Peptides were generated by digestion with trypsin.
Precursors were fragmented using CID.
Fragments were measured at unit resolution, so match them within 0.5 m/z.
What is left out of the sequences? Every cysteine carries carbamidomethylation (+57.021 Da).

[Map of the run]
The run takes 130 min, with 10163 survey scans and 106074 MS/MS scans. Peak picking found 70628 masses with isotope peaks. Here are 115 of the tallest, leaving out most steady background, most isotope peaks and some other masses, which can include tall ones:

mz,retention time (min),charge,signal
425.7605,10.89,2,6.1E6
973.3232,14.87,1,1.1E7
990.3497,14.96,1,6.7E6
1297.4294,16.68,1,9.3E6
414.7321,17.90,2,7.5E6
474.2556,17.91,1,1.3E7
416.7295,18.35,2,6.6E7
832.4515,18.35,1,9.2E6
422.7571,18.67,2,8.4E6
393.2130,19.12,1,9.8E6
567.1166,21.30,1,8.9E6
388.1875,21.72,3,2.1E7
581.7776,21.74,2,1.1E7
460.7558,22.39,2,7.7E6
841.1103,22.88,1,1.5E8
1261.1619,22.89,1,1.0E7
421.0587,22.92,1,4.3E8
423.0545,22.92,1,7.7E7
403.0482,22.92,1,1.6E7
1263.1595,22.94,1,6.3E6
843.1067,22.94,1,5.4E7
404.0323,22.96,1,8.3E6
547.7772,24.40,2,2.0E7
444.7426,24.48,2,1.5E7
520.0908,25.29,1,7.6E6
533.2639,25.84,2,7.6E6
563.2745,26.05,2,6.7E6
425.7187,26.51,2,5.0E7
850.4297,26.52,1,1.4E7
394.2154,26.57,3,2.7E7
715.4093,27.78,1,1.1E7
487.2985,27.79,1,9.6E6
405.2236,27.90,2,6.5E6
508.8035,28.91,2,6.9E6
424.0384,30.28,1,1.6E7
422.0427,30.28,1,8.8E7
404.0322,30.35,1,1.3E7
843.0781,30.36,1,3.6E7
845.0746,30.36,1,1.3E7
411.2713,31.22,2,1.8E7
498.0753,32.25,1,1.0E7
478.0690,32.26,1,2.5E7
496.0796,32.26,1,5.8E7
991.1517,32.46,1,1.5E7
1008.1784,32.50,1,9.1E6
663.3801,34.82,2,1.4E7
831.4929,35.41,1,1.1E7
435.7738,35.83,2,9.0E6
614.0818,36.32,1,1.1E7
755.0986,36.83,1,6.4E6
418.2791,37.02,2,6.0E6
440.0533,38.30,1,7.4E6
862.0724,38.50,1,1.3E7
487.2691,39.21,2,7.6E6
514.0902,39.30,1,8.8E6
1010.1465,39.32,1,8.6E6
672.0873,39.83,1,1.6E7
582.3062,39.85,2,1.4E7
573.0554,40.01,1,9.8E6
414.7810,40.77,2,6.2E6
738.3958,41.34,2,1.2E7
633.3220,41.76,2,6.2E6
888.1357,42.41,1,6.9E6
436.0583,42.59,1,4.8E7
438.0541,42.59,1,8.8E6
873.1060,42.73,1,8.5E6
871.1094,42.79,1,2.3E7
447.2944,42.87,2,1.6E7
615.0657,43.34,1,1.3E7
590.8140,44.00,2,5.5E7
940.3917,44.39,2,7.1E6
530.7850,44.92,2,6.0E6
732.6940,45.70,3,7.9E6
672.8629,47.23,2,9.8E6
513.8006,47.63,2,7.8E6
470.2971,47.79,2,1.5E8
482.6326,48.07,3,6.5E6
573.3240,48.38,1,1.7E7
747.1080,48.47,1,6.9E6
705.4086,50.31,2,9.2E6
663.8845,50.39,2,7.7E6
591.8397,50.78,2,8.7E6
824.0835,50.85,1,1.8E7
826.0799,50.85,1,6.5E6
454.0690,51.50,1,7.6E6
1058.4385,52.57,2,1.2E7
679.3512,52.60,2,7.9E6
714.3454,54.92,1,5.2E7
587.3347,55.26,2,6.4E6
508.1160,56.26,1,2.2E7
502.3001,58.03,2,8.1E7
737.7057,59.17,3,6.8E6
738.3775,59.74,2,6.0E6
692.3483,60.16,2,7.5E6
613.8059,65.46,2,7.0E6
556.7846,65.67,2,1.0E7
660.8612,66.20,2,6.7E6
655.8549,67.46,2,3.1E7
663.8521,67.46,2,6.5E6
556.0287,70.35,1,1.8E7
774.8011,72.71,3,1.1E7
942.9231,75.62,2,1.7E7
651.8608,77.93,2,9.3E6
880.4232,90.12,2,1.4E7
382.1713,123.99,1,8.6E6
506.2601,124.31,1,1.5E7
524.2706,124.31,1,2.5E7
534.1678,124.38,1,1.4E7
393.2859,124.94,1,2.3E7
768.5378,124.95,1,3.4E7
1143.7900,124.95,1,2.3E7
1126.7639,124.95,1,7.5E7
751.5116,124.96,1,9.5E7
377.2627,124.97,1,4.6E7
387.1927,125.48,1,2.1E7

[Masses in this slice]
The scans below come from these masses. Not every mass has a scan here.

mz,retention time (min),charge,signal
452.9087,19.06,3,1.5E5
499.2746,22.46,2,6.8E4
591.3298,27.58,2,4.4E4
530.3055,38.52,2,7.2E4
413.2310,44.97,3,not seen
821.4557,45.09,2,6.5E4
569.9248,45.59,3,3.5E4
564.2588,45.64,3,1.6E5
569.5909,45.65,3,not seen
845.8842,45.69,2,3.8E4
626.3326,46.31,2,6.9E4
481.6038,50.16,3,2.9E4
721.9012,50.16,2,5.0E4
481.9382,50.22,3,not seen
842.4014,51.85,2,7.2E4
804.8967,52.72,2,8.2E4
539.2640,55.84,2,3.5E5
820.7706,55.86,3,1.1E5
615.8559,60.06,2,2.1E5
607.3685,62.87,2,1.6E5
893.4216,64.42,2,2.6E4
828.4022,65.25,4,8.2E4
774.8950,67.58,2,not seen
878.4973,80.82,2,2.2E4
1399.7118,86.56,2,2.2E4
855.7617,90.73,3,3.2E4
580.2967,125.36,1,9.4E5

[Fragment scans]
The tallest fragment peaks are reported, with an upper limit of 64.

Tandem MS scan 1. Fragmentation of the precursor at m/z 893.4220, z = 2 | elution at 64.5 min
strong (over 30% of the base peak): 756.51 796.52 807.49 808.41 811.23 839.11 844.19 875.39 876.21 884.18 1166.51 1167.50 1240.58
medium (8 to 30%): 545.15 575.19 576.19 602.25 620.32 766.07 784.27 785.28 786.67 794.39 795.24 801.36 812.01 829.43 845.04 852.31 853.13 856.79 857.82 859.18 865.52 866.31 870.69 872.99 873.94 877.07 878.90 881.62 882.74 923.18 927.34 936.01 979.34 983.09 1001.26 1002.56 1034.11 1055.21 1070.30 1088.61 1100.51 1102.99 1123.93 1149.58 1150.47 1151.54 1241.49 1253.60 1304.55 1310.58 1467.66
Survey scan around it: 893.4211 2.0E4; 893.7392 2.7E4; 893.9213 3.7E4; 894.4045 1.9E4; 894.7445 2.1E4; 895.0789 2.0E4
Best candidate: AVFASGSPFDPVEYDGK
Assignment confidence: 99%
Peak identities: [(807.49, "y7"), (1166.51, "y10"), (1253.60, "y11"), (1310.58, "y12"), (620.32, "b7"), (979.34, "b10"), (1304.55, "b13"), (1467.66, "b14"), (602.25, "b7-H2O"), (884.18, "precursor-H2O++"), (1167.50, "y10 isotope")]

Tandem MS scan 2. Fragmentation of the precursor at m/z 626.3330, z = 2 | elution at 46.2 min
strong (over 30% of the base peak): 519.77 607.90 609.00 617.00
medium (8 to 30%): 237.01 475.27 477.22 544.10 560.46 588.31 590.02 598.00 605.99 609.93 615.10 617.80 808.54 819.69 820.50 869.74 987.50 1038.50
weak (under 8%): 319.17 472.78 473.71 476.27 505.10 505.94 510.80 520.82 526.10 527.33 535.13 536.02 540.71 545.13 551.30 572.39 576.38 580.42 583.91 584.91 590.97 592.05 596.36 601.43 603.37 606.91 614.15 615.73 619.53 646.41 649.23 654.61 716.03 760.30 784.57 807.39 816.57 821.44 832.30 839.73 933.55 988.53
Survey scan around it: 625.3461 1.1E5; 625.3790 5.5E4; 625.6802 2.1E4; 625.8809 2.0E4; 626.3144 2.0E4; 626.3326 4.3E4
Best candidate: YTGNDLLGVTAK
Assignment confidence: 99%
Peak identities: [(319.17, "y3"), (475.27, "y5"), (588.31, "y6"), (987.50, "y10"), (551.30, "b5"), (933.55, "b9"), (760.30, "b7-NH3"), (237.01, "a2"), (617.00, "precursor-H2O++"), (988.53, "y10 isotope")]

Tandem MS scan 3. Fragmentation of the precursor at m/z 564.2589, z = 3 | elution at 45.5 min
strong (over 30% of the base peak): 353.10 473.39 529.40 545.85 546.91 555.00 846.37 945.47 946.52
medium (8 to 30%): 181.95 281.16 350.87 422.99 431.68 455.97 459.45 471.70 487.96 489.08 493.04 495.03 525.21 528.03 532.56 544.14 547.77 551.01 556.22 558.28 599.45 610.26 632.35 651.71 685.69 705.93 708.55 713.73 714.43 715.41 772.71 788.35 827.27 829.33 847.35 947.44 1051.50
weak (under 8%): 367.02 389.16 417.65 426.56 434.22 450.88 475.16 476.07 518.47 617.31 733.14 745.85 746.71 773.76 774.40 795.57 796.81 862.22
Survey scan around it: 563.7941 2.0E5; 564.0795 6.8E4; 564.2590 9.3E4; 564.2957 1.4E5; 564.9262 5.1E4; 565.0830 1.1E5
Best candidate: SYHMVDEDDPILEK
Assignment confidence: 99%
Peak identities: [(389.16, "y3"), (599.45, "y5"), (714.43, "y6"), (829.33, "y7"), (733.14, "b6"), (862.22, "b7"), (431.68, "b7++"), (489.08, "b8++"), (546.91, "b9++"), (651.71, "b11++"), (708.55, "b12++"), (772.71, "b13++"), (558.28, "precursor-H2O+++")]

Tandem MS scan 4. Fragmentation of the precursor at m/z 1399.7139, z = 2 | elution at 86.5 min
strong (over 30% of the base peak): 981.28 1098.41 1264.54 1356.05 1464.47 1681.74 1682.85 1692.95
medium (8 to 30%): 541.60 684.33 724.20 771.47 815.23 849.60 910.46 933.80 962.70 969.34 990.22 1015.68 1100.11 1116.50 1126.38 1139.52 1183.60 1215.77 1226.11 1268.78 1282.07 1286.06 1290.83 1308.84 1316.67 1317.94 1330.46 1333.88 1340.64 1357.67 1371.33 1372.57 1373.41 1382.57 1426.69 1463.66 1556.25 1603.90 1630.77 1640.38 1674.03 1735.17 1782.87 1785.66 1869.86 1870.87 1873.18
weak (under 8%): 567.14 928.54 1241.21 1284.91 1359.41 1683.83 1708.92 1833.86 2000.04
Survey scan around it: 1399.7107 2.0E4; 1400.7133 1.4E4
Best candidate: VTALTLSELSTPPEFLESTGGLYDTR picked at isotope +1
Assignment confidence: 90%
Peak identities: [(724.20, "y6"), (969.34, "y9"), (1098.41, "y10"), (1681.74, "y15"), (1782.87, "y16"), (1869.86, "y17"), (1100.11, "y20++"), (815.23, "b8"), (928.54, "b9"), (1015.68, "b10"), (1116.50, "b11"), (910.46, "b9-H2O"), (2000.04, "b19-NH3"), (1340.64, "y12-H2O or y25-H2O++"), (1870.87, "y17 isotope")]

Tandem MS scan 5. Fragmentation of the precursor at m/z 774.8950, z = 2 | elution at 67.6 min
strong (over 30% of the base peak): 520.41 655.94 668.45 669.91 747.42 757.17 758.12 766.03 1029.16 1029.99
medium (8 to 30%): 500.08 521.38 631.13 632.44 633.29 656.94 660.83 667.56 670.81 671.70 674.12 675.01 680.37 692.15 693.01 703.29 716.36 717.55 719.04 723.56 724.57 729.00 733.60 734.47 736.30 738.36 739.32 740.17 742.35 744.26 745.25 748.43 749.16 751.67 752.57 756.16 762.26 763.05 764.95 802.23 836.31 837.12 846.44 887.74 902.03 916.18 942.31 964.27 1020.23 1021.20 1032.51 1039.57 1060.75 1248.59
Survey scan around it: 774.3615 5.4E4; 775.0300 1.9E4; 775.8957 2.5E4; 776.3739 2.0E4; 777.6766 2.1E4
Best candidate: NSVDTWVNPTLFR
Assignment confidence: 90%
Peak identities: [(747.42, "y6"), (846.44, "y7"), (1032.51, "y8"), (1248.59, "y10"), (703.29, "b6"), (802.23, "b7"), (500.08, "b5-NH3"), (766.03, "precursor-H2O++"), (748.43, "y6 isotope")]

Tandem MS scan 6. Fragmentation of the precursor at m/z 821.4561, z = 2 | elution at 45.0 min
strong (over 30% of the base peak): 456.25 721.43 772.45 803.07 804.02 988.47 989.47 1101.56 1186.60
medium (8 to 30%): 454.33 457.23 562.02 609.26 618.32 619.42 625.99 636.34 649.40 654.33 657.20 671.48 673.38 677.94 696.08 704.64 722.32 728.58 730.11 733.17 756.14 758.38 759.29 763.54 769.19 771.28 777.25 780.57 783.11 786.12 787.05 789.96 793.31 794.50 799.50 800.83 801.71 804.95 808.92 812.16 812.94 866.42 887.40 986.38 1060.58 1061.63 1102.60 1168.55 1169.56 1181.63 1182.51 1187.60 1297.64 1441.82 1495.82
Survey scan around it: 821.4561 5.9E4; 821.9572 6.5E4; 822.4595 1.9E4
Best candidate: TVSGPVITESSQPIVK
Assignment confidence: 99%
Peak identities: [(456.25, "y4"), (671.48, "y6"), (758.38, "y7"), (887.40, "y8"), (988.47, "y9"), (1101.56, "y10"), (1297.64, "y12"), (649.40, "y12++"), (677.94, "y13++"), (1441.82, "y14"), (721.43, "y14++"), (654.33, "b7"), (1186.60, "b12"), (1495.82, "b15"), (636.34, "b7-H2O"), (866.42, "b9-H2O"), (1168.55, "b12-H2O"), (457.23, "y4 isotope"), (759.29, "y7 isotope"), (989.47, "y9 isotope"), (1102.60, "y10 isotope"), (1187.60, "b12 isotope")]

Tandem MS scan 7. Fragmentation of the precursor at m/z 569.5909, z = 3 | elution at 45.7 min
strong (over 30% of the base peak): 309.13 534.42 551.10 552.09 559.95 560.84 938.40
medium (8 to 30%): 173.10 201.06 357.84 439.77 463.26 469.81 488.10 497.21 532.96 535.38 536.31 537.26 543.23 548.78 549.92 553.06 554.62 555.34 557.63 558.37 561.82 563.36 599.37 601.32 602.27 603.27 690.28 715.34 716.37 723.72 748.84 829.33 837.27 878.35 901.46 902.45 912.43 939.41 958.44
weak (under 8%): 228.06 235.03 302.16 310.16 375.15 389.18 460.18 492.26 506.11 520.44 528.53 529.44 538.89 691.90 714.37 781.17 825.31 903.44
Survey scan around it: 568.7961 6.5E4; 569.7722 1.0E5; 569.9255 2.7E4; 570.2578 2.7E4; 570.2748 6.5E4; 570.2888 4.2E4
Against scan 3, this peptide measures about 16.00 Da heavier. Shared peaks include that scan's y3, y5, y6 and y7. Moved by the same mass, divided by the ion's charge: scan 3's b7 to 878.35, b7++ to 439.77, b8++ to 497.21, b9++ to 554.62, b12++ to 716.37.
Best candidate: SYHM(+15.99)VDEDDPILEK
Assignment confidence: 98%
Peak identities: [(389.18, "y3"), (599.37, "y5"), (714.37, "y6"), (357.84, "y6++"), (829.33, "y7"), (958.44, "y8"), (537.26, "y9++"), (375.15, "b6++"), (878.35, "b7"), (439.77, "b7++"), (497.21, "b8++"), (554.62, "b9++"), (603.27, "b10++"), (716.37, "b12++"), (781.17, "b13++")]

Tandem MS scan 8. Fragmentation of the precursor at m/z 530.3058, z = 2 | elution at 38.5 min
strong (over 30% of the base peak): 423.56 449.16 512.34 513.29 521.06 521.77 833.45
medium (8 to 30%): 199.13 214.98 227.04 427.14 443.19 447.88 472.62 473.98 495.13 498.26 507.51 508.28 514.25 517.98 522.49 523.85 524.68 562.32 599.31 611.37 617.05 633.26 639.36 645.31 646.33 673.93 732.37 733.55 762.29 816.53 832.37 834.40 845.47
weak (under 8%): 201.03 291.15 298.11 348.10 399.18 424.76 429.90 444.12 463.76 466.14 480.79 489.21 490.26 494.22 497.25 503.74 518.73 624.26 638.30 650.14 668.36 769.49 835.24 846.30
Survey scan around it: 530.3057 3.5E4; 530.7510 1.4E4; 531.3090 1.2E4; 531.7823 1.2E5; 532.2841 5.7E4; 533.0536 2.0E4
Best candidate: LLAEALGTSGK
Assignment confidence: 99%
Peak identities: [(291.15, "y3"), (449.16, "y5"), (562.32, "y6"), (633.26, "y7"), (762.29, "y8"), (833.45, "y9"), (473.98, "y10++"), (227.04, "b2"), (298.11, "b3"), (427.14, "b4"), (498.26, "b5"), (611.37, "b6"), (668.36, "b7"), (769.49, "b8"), (199.13, "a2"), (399.18, "a4"), (521.06, "precursor-H2O++"), (834.40, "y9 isotope")]

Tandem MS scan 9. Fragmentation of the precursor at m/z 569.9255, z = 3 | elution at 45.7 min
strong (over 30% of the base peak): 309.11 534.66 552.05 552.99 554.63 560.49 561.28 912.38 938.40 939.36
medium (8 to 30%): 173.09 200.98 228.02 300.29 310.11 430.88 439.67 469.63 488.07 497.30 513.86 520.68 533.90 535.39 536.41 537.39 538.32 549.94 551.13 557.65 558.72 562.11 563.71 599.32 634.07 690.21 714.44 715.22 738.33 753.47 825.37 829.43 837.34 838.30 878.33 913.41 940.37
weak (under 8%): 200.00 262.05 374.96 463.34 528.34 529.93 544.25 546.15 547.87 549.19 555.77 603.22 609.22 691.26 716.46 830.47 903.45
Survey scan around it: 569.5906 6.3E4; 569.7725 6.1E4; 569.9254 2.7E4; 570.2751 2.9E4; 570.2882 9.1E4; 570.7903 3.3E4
Best candidate: SYHM(+15.99)VDEDDPILEK picked at isotope +1
Assignment confidence: 98%
Peak identities: [(599.32, "y5"), (300.29, "y5++"), (714.44, "y6"), (829.43, "y7"), (537.39, "y9++"), (535.39, "b4"), (634.07, "b5"), (878.33, "b7"), (439.67, "b7++"), (497.30, "b8++"), (554.63, "b9++"), (603.22, "b10++"), (528.34, "y9-H2O++"), (430.88, "b7-H2O++"), (563.71, "precursor-H2O+++"), (830.47, "y7 isotope")]

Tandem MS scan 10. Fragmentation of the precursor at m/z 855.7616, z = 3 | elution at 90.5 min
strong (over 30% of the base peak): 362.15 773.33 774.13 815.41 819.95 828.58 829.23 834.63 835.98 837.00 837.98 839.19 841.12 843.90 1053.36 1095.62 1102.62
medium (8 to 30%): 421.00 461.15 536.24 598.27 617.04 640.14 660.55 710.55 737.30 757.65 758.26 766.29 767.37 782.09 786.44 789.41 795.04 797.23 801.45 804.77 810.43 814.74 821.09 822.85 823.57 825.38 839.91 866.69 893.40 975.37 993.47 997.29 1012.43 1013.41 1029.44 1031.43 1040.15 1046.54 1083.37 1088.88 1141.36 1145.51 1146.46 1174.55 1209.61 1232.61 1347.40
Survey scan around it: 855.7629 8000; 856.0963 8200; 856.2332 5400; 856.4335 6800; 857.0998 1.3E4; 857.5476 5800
Best candidate: YIVAGLVGSCVISYACDYIVSQK
Assignment confidence: 99%
Peak identities: [(362.15, "y3"), (461.15, "y4"), (737.30, "y6"), (1012.43, "y8"), (1083.37, "y9"), (975.37, "y17++"), (1031.43, "y18++"), (1095.62, "y20++"), (1232.61, "b12"), (617.04, "b12++"), (660.55, "b13++"), (1053.36, "b19++"), (1102.62, "b20++"), (773.33, "b8 or y13++")]

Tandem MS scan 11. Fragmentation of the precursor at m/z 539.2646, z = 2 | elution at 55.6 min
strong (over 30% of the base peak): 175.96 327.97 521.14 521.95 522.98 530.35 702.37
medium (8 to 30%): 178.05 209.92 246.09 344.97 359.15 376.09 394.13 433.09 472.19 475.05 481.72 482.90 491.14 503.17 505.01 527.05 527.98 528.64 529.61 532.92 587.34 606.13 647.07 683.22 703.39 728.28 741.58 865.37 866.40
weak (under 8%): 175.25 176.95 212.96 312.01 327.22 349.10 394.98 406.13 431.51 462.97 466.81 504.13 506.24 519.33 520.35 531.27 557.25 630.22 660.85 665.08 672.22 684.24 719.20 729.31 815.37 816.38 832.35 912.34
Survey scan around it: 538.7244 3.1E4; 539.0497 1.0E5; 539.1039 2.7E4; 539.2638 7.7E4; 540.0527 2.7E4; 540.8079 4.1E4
Best candidate: DPYDDLLAR
Assignment confidence: 99%
Peak identities: [(246.09, "y2"), (359.15, "y3"), (472.19, "y4"), (587.34, "y5"), (702.37, "y6"), (865.37, "y7"), (433.09, "y7++"), (481.72, "y8++"), (212.96, "b2"), (376.09, "b3"), (491.14, "b4"), (606.13, "b5"), (719.20, "b6"), (832.35, "b7"), (530.35, "precursor-H2O++"), (703.39, "y6 isotope"), (866.40, "y7 isotope")]

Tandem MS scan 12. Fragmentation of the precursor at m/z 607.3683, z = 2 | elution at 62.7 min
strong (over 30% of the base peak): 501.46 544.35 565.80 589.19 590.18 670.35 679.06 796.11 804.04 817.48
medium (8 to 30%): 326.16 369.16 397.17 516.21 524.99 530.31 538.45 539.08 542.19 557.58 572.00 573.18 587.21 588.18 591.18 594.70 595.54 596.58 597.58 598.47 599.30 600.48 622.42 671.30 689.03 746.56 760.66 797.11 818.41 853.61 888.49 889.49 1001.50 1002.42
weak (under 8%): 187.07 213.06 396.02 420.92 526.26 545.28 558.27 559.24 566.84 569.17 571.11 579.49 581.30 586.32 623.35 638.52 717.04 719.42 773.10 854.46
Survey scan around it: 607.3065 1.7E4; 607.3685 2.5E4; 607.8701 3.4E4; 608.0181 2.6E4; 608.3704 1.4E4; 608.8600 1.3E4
Best candidate: VLLAFPNIQAK
Assignment confidence: 99%
Peak identities: [(670.35, "y6"), (817.48, "y7"), (888.49, "y8"), (1001.50, "y9"), (501.46, "y9++"), (213.06, "b2"), (326.16, "b3"), (397.17, "b4"), (544.35, "b5"), (526.26, "b5-H2O"), (598.47, "precursor-H2O++"), (545.28, "b5 isotope"), (671.30, "y6 isotope"), (818.41, "y7 isotope"), (889.49, "y8 isotope"), (1002.42, "y9 isotope")]

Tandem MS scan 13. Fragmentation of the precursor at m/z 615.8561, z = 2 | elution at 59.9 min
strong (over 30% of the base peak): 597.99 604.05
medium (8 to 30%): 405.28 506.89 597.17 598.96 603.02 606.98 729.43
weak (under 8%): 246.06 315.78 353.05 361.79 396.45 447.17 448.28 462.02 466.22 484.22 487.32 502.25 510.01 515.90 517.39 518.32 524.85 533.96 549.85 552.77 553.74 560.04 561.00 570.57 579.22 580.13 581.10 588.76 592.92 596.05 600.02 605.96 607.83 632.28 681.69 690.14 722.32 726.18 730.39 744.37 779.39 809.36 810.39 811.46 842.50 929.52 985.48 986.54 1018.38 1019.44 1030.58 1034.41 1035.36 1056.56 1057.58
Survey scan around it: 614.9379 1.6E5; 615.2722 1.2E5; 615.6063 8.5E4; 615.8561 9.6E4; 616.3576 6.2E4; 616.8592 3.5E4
Best candidate: ISTSLIEQLAR
Assignment confidence: 99%
Peak identities: [(246.06, "y2"), (487.32, "y4"), (729.43, "y6"), (842.50, "y7"), (929.52, "y8"), (1030.58, "y9"), (502.25, "b5"), (744.37, "b7"), (985.48, "b9"), (1056.56, "b10"), (506.89, "y9-H2O++"), (484.22, "b5-H2O"), (597.17, "b6-H2O"), (606.98, "precursor-H2O++"), (730.39, "y6 isotope"), (986.54, "b9 isotope")]

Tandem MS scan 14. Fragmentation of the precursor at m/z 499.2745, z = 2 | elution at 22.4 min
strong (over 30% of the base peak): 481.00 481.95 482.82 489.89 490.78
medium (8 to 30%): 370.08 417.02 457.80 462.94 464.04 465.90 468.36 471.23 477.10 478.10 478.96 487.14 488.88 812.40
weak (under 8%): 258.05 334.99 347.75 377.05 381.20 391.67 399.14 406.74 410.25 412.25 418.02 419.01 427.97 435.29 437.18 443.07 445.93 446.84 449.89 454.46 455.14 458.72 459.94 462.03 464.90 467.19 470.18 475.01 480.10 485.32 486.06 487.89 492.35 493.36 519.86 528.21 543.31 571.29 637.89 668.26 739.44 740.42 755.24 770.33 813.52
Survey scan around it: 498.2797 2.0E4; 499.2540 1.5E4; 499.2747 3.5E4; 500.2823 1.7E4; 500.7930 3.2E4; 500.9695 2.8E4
Best candidate: no reliable match

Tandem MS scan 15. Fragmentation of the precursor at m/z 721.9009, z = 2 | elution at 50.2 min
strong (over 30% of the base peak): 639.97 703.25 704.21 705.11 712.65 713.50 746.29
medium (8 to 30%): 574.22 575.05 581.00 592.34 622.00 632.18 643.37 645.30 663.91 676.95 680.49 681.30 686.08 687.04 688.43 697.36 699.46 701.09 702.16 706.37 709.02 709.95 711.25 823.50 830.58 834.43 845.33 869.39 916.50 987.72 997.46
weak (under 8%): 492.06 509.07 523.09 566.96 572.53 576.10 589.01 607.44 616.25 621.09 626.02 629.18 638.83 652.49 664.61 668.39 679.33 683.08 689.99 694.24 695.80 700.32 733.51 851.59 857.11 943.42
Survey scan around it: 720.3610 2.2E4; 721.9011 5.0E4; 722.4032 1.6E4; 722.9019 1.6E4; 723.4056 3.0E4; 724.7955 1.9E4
Best candidate: QLLTAAVTAGAAEAR
Assignment confidence: 99%
Peak identities: [(574.22, "y6"), (645.30, "y7"), (746.29, "y8"), (845.33, "y9"), (916.50, "y10"), (697.36, "b7"), (869.39, "b9"), (997.46, "b11"), (679.33, "b7-H2O"), (712.65, "precursor-H2O++"), (575.05, "y6 isotope")]

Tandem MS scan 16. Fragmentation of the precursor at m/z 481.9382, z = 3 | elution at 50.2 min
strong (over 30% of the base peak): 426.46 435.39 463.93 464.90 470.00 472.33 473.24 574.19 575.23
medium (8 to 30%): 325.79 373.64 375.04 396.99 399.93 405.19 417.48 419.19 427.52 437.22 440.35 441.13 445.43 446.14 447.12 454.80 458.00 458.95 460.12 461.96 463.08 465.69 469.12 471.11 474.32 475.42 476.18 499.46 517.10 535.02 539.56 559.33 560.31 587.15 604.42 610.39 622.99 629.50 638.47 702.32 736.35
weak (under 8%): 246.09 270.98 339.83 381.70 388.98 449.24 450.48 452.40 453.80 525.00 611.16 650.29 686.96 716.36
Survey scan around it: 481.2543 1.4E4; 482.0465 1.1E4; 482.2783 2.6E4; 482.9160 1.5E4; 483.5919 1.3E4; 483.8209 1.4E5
Best candidate: QLLTAAVTAGAAEAR picked at isotope +1
Assignment confidence: 60%
Peak identities: [(246.09, "y2"), (375.04, "y3"), (446.14, "y4"), (517.10, "y5"), (574.19, "y6"), (373.64, "y8++"), (399.93, "b8++"), (435.39, "b9++"), (463.93, "b10++"), (535.02, "b12++"), (426.46, "b9-H2O++")]

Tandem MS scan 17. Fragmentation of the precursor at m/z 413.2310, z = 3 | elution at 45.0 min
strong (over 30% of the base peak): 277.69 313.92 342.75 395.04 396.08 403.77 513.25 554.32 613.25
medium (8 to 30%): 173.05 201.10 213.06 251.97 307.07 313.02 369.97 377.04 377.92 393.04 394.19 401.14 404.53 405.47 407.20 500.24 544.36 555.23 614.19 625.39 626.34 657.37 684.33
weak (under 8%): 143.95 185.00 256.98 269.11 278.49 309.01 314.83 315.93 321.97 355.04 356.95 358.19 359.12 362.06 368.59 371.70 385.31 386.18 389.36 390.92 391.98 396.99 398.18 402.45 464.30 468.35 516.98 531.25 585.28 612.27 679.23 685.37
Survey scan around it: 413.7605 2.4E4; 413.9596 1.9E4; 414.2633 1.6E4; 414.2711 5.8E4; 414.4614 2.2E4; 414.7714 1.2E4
Best candidate: DGEVVLAPVNPK
Assignment confidence: 99%
Peak identities: [(554.32, "y5"), (277.69, "y5++"), (625.39, "y6"), (369.97, "y7++"), (173.05, "b2"), (401.14, "b4"), (500.24, "b5"), (613.25, "b6"), (307.07, "b6++"), (684.33, "b7"), (342.75, "b7++"), (407.20, "precursor-H2O+++"), (555.23, "y5 isotope"), (614.19, "b6 isotope"), (685.37, "b7 isotope")]

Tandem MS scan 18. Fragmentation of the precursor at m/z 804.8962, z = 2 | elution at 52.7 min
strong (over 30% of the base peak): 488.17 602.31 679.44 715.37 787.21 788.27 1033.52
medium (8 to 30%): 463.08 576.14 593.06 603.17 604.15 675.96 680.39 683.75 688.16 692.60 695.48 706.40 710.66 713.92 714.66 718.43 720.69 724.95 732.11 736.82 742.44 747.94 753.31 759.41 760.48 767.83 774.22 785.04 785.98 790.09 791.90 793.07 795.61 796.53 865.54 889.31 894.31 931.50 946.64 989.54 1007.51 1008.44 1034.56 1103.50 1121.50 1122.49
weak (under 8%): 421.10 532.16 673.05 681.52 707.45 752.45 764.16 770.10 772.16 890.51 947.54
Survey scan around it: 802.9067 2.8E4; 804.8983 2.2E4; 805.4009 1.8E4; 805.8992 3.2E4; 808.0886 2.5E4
Best candidate: AYLDISGSSINPSER
Assignment confidence: 99%
Peak identities: [(488.17, "y4"), (602.31, "y5"), (715.37, "y6"), (889.31, "y8"), (1033.52, "y10"), (463.08, "b4"), (576.14, "b5"), (894.31, "b9"), (1007.51, "b10"), (1121.50, "b11"), (989.54, "b10-H2O"), (1103.50, "b11-H2O"), (603.17, "y5 isotope"), (1008.44, "b10 isotope"), (1034.56, "y10 isotope"), (1122.49, "b11 isotope")]

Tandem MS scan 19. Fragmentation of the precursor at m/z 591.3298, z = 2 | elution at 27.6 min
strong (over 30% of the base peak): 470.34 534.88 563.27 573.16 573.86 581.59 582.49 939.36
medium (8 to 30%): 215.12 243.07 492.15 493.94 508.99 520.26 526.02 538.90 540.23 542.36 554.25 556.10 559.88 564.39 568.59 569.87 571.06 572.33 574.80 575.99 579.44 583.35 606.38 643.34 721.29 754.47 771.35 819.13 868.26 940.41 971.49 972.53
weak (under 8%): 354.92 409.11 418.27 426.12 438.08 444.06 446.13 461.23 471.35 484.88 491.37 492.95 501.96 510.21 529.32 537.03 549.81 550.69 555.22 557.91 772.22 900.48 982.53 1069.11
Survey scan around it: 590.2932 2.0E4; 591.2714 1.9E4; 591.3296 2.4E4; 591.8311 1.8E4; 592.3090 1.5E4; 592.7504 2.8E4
Best candidate: LPAEQATPVAGK
Assignment confidence: 99%
Peak identities: [(572.33, "y6"), (643.34, "y7"), (771.35, "y8"), (900.48, "y9"), (971.49, "y10"), (534.88, "y11++"), (554.25, "y6-H2O"), (754.47, "y8-NH3"), (582.49, "precursor-H2O++"), (772.22, "y8 isotope")]

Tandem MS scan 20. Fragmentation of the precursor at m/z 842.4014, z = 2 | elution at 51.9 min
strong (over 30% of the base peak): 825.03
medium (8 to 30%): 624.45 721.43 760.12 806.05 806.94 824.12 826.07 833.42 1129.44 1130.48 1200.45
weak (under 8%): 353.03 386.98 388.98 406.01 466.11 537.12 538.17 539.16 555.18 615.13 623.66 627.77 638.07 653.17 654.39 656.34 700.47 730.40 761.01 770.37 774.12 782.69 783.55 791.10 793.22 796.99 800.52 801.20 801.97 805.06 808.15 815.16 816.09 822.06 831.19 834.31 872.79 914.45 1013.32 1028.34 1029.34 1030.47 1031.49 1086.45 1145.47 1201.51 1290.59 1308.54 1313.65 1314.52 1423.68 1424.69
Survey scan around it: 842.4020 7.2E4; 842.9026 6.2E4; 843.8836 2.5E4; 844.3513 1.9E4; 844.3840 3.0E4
Best candidate: ELQLATNNFNYDNK
Assignment confidence: 99%
Peak identities: [(539.16, "y4"), (653.17, "y5"), (914.45, "y7"), (1028.34, "y8"), (1129.44, "y9"), (1200.45, "y10"), (1313.65, "y11"), (721.43, "y12++"), (555.18, "b5"), (656.34, "b6"), (770.37, "b7"), (1031.49, "b9"), (1145.47, "b10"), (1308.54, "b11"), (353.03, "b3-H2O"), (466.11, "b4-H2O"), (537.12, "b5-H2O"), (1013.32, "b9-H2O"), (1290.59, "b11-H2O"), (833.42, "precursor-H2O++"), (1029.34, "y8 isotope"), (1130.48, "y9 isotope"), (1201.51, "y10 isotope")]

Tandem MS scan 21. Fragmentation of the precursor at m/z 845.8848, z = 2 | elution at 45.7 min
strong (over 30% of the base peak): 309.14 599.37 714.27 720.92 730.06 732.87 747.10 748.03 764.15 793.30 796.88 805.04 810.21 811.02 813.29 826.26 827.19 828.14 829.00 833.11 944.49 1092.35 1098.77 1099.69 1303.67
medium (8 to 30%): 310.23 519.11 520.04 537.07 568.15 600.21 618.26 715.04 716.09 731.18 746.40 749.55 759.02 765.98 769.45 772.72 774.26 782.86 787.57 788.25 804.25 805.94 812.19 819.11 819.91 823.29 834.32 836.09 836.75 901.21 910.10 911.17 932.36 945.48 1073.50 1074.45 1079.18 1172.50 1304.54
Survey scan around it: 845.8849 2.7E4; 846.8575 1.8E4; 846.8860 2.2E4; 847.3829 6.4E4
Best candidate: SYHMVDEDDPILEK
Assignment confidence: 99%
Peak identities: [(599.37, "y5"), (714.27, "y6"), (1073.50, "y9"), (1172.50, "y10"), (1303.67, "y11"), (720.92, "y12++"), (519.11, "b4"), (618.26, "b5"), (1092.35, "b9"), (836.75, "precursor-H2O++"), (1074.45, "y9 isotope"), (1304.54, "y11 isotope")]

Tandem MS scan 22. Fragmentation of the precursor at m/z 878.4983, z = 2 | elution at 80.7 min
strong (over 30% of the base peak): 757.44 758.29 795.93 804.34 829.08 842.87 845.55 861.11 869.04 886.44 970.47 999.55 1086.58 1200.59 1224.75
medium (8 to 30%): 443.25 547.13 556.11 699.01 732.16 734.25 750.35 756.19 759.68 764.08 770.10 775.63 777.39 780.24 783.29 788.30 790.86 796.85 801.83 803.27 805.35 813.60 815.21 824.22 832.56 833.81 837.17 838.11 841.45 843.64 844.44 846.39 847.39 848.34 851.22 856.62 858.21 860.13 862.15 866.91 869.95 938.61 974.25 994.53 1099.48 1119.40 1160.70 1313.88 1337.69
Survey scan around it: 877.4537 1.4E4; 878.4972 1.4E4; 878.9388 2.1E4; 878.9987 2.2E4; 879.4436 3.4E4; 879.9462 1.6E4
Best candidate: TEVILNSLEPLWITK
Assignment confidence: 99%
Peak identities: [(757.44, "y6"), (886.44, "y7"), (999.55, "y8"), (1086.58, "y9"), (1200.59, "y10"), (443.25, "b4"), (758.29, "y6 isotope")]

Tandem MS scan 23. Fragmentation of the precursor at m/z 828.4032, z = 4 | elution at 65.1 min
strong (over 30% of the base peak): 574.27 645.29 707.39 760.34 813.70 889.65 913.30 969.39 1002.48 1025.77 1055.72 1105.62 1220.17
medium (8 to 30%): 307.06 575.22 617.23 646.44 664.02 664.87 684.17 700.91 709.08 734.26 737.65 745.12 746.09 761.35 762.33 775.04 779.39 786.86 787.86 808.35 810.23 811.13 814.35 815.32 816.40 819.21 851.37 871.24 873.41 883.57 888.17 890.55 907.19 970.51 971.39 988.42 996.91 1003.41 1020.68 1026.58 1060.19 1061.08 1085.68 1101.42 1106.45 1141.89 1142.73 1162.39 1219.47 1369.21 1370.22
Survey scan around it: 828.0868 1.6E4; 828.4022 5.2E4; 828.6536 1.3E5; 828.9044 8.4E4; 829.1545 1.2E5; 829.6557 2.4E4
Best candidate: IAACEGDKNPALGHPIEYICLDLDAPAVCK
Assignment confidence: 90%
Peak identities: [(307.06, "y2"), (574.27, "y5"), (645.29, "y6"), (760.34, "y7"), (873.41, "y8"), (988.42, "y9"), (1101.42, "y10"), (1025.77, "b19++"), (684.17, "b19+++"), (1105.62, "b20++"), (737.65, "b20+++"), (1162.39, "b21++"), (1219.47, "b22++"), (813.70, "b22+++"), (851.37, "b23+++"), (889.65, "b24+++"), (1369.21, "b25++"), (913.30, "b25+++"), (1002.48, "b28+++"), (1055.72, "b29+++"), (969.39, "b18++ or b27+++"), (575.22, "y5 isotope"), (646.44, "y6 isotope"), (761.35, "y7 isotope")]

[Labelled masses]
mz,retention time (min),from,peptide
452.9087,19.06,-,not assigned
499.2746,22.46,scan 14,not assigned
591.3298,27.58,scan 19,LPAEQATPVAGK
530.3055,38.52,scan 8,LLAEALGTSGK
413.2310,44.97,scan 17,DGEVVLAPVNPK
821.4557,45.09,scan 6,TVSGPVITESSQPIVK
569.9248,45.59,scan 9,SYHM(+15.99)VDEDDPILEK picked at isotope +1
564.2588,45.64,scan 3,SYHMVDEDDPILEK
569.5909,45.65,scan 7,SYHM(+15.99)VDEDDPILEK
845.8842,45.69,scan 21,SYHMVDEDDPILEK
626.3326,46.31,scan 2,YTGNDLLGVTAK
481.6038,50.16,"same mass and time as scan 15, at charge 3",QLLTAAVTAGAAEAR
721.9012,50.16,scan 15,QLLTAAVTAGAAEAR
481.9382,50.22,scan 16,QLLTAAVTAGAAEAR picked at isotope +1 (uncertain)
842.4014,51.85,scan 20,ELQLATNNFNYDNK
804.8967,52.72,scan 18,AYLDISGSSINPSER
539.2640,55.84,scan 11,DPYDDLLAR
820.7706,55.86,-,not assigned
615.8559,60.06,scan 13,ISTSLIEQLAR
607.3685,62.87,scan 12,VLLAFPNIQAK
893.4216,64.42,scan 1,AVFASGSPFDPVEYDGK
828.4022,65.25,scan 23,IAACEGDKNPALGHPIEYICLDLDAPAVCK
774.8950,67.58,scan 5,NSVDTWVNPTLFR
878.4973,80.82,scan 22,TEVILNSLEPLWITK
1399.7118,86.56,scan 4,VTALTLSELSTPPEFLESTGGLYDTR picked at isotope +1
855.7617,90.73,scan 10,YIVAGLVGSCVISYACDYIVSQK
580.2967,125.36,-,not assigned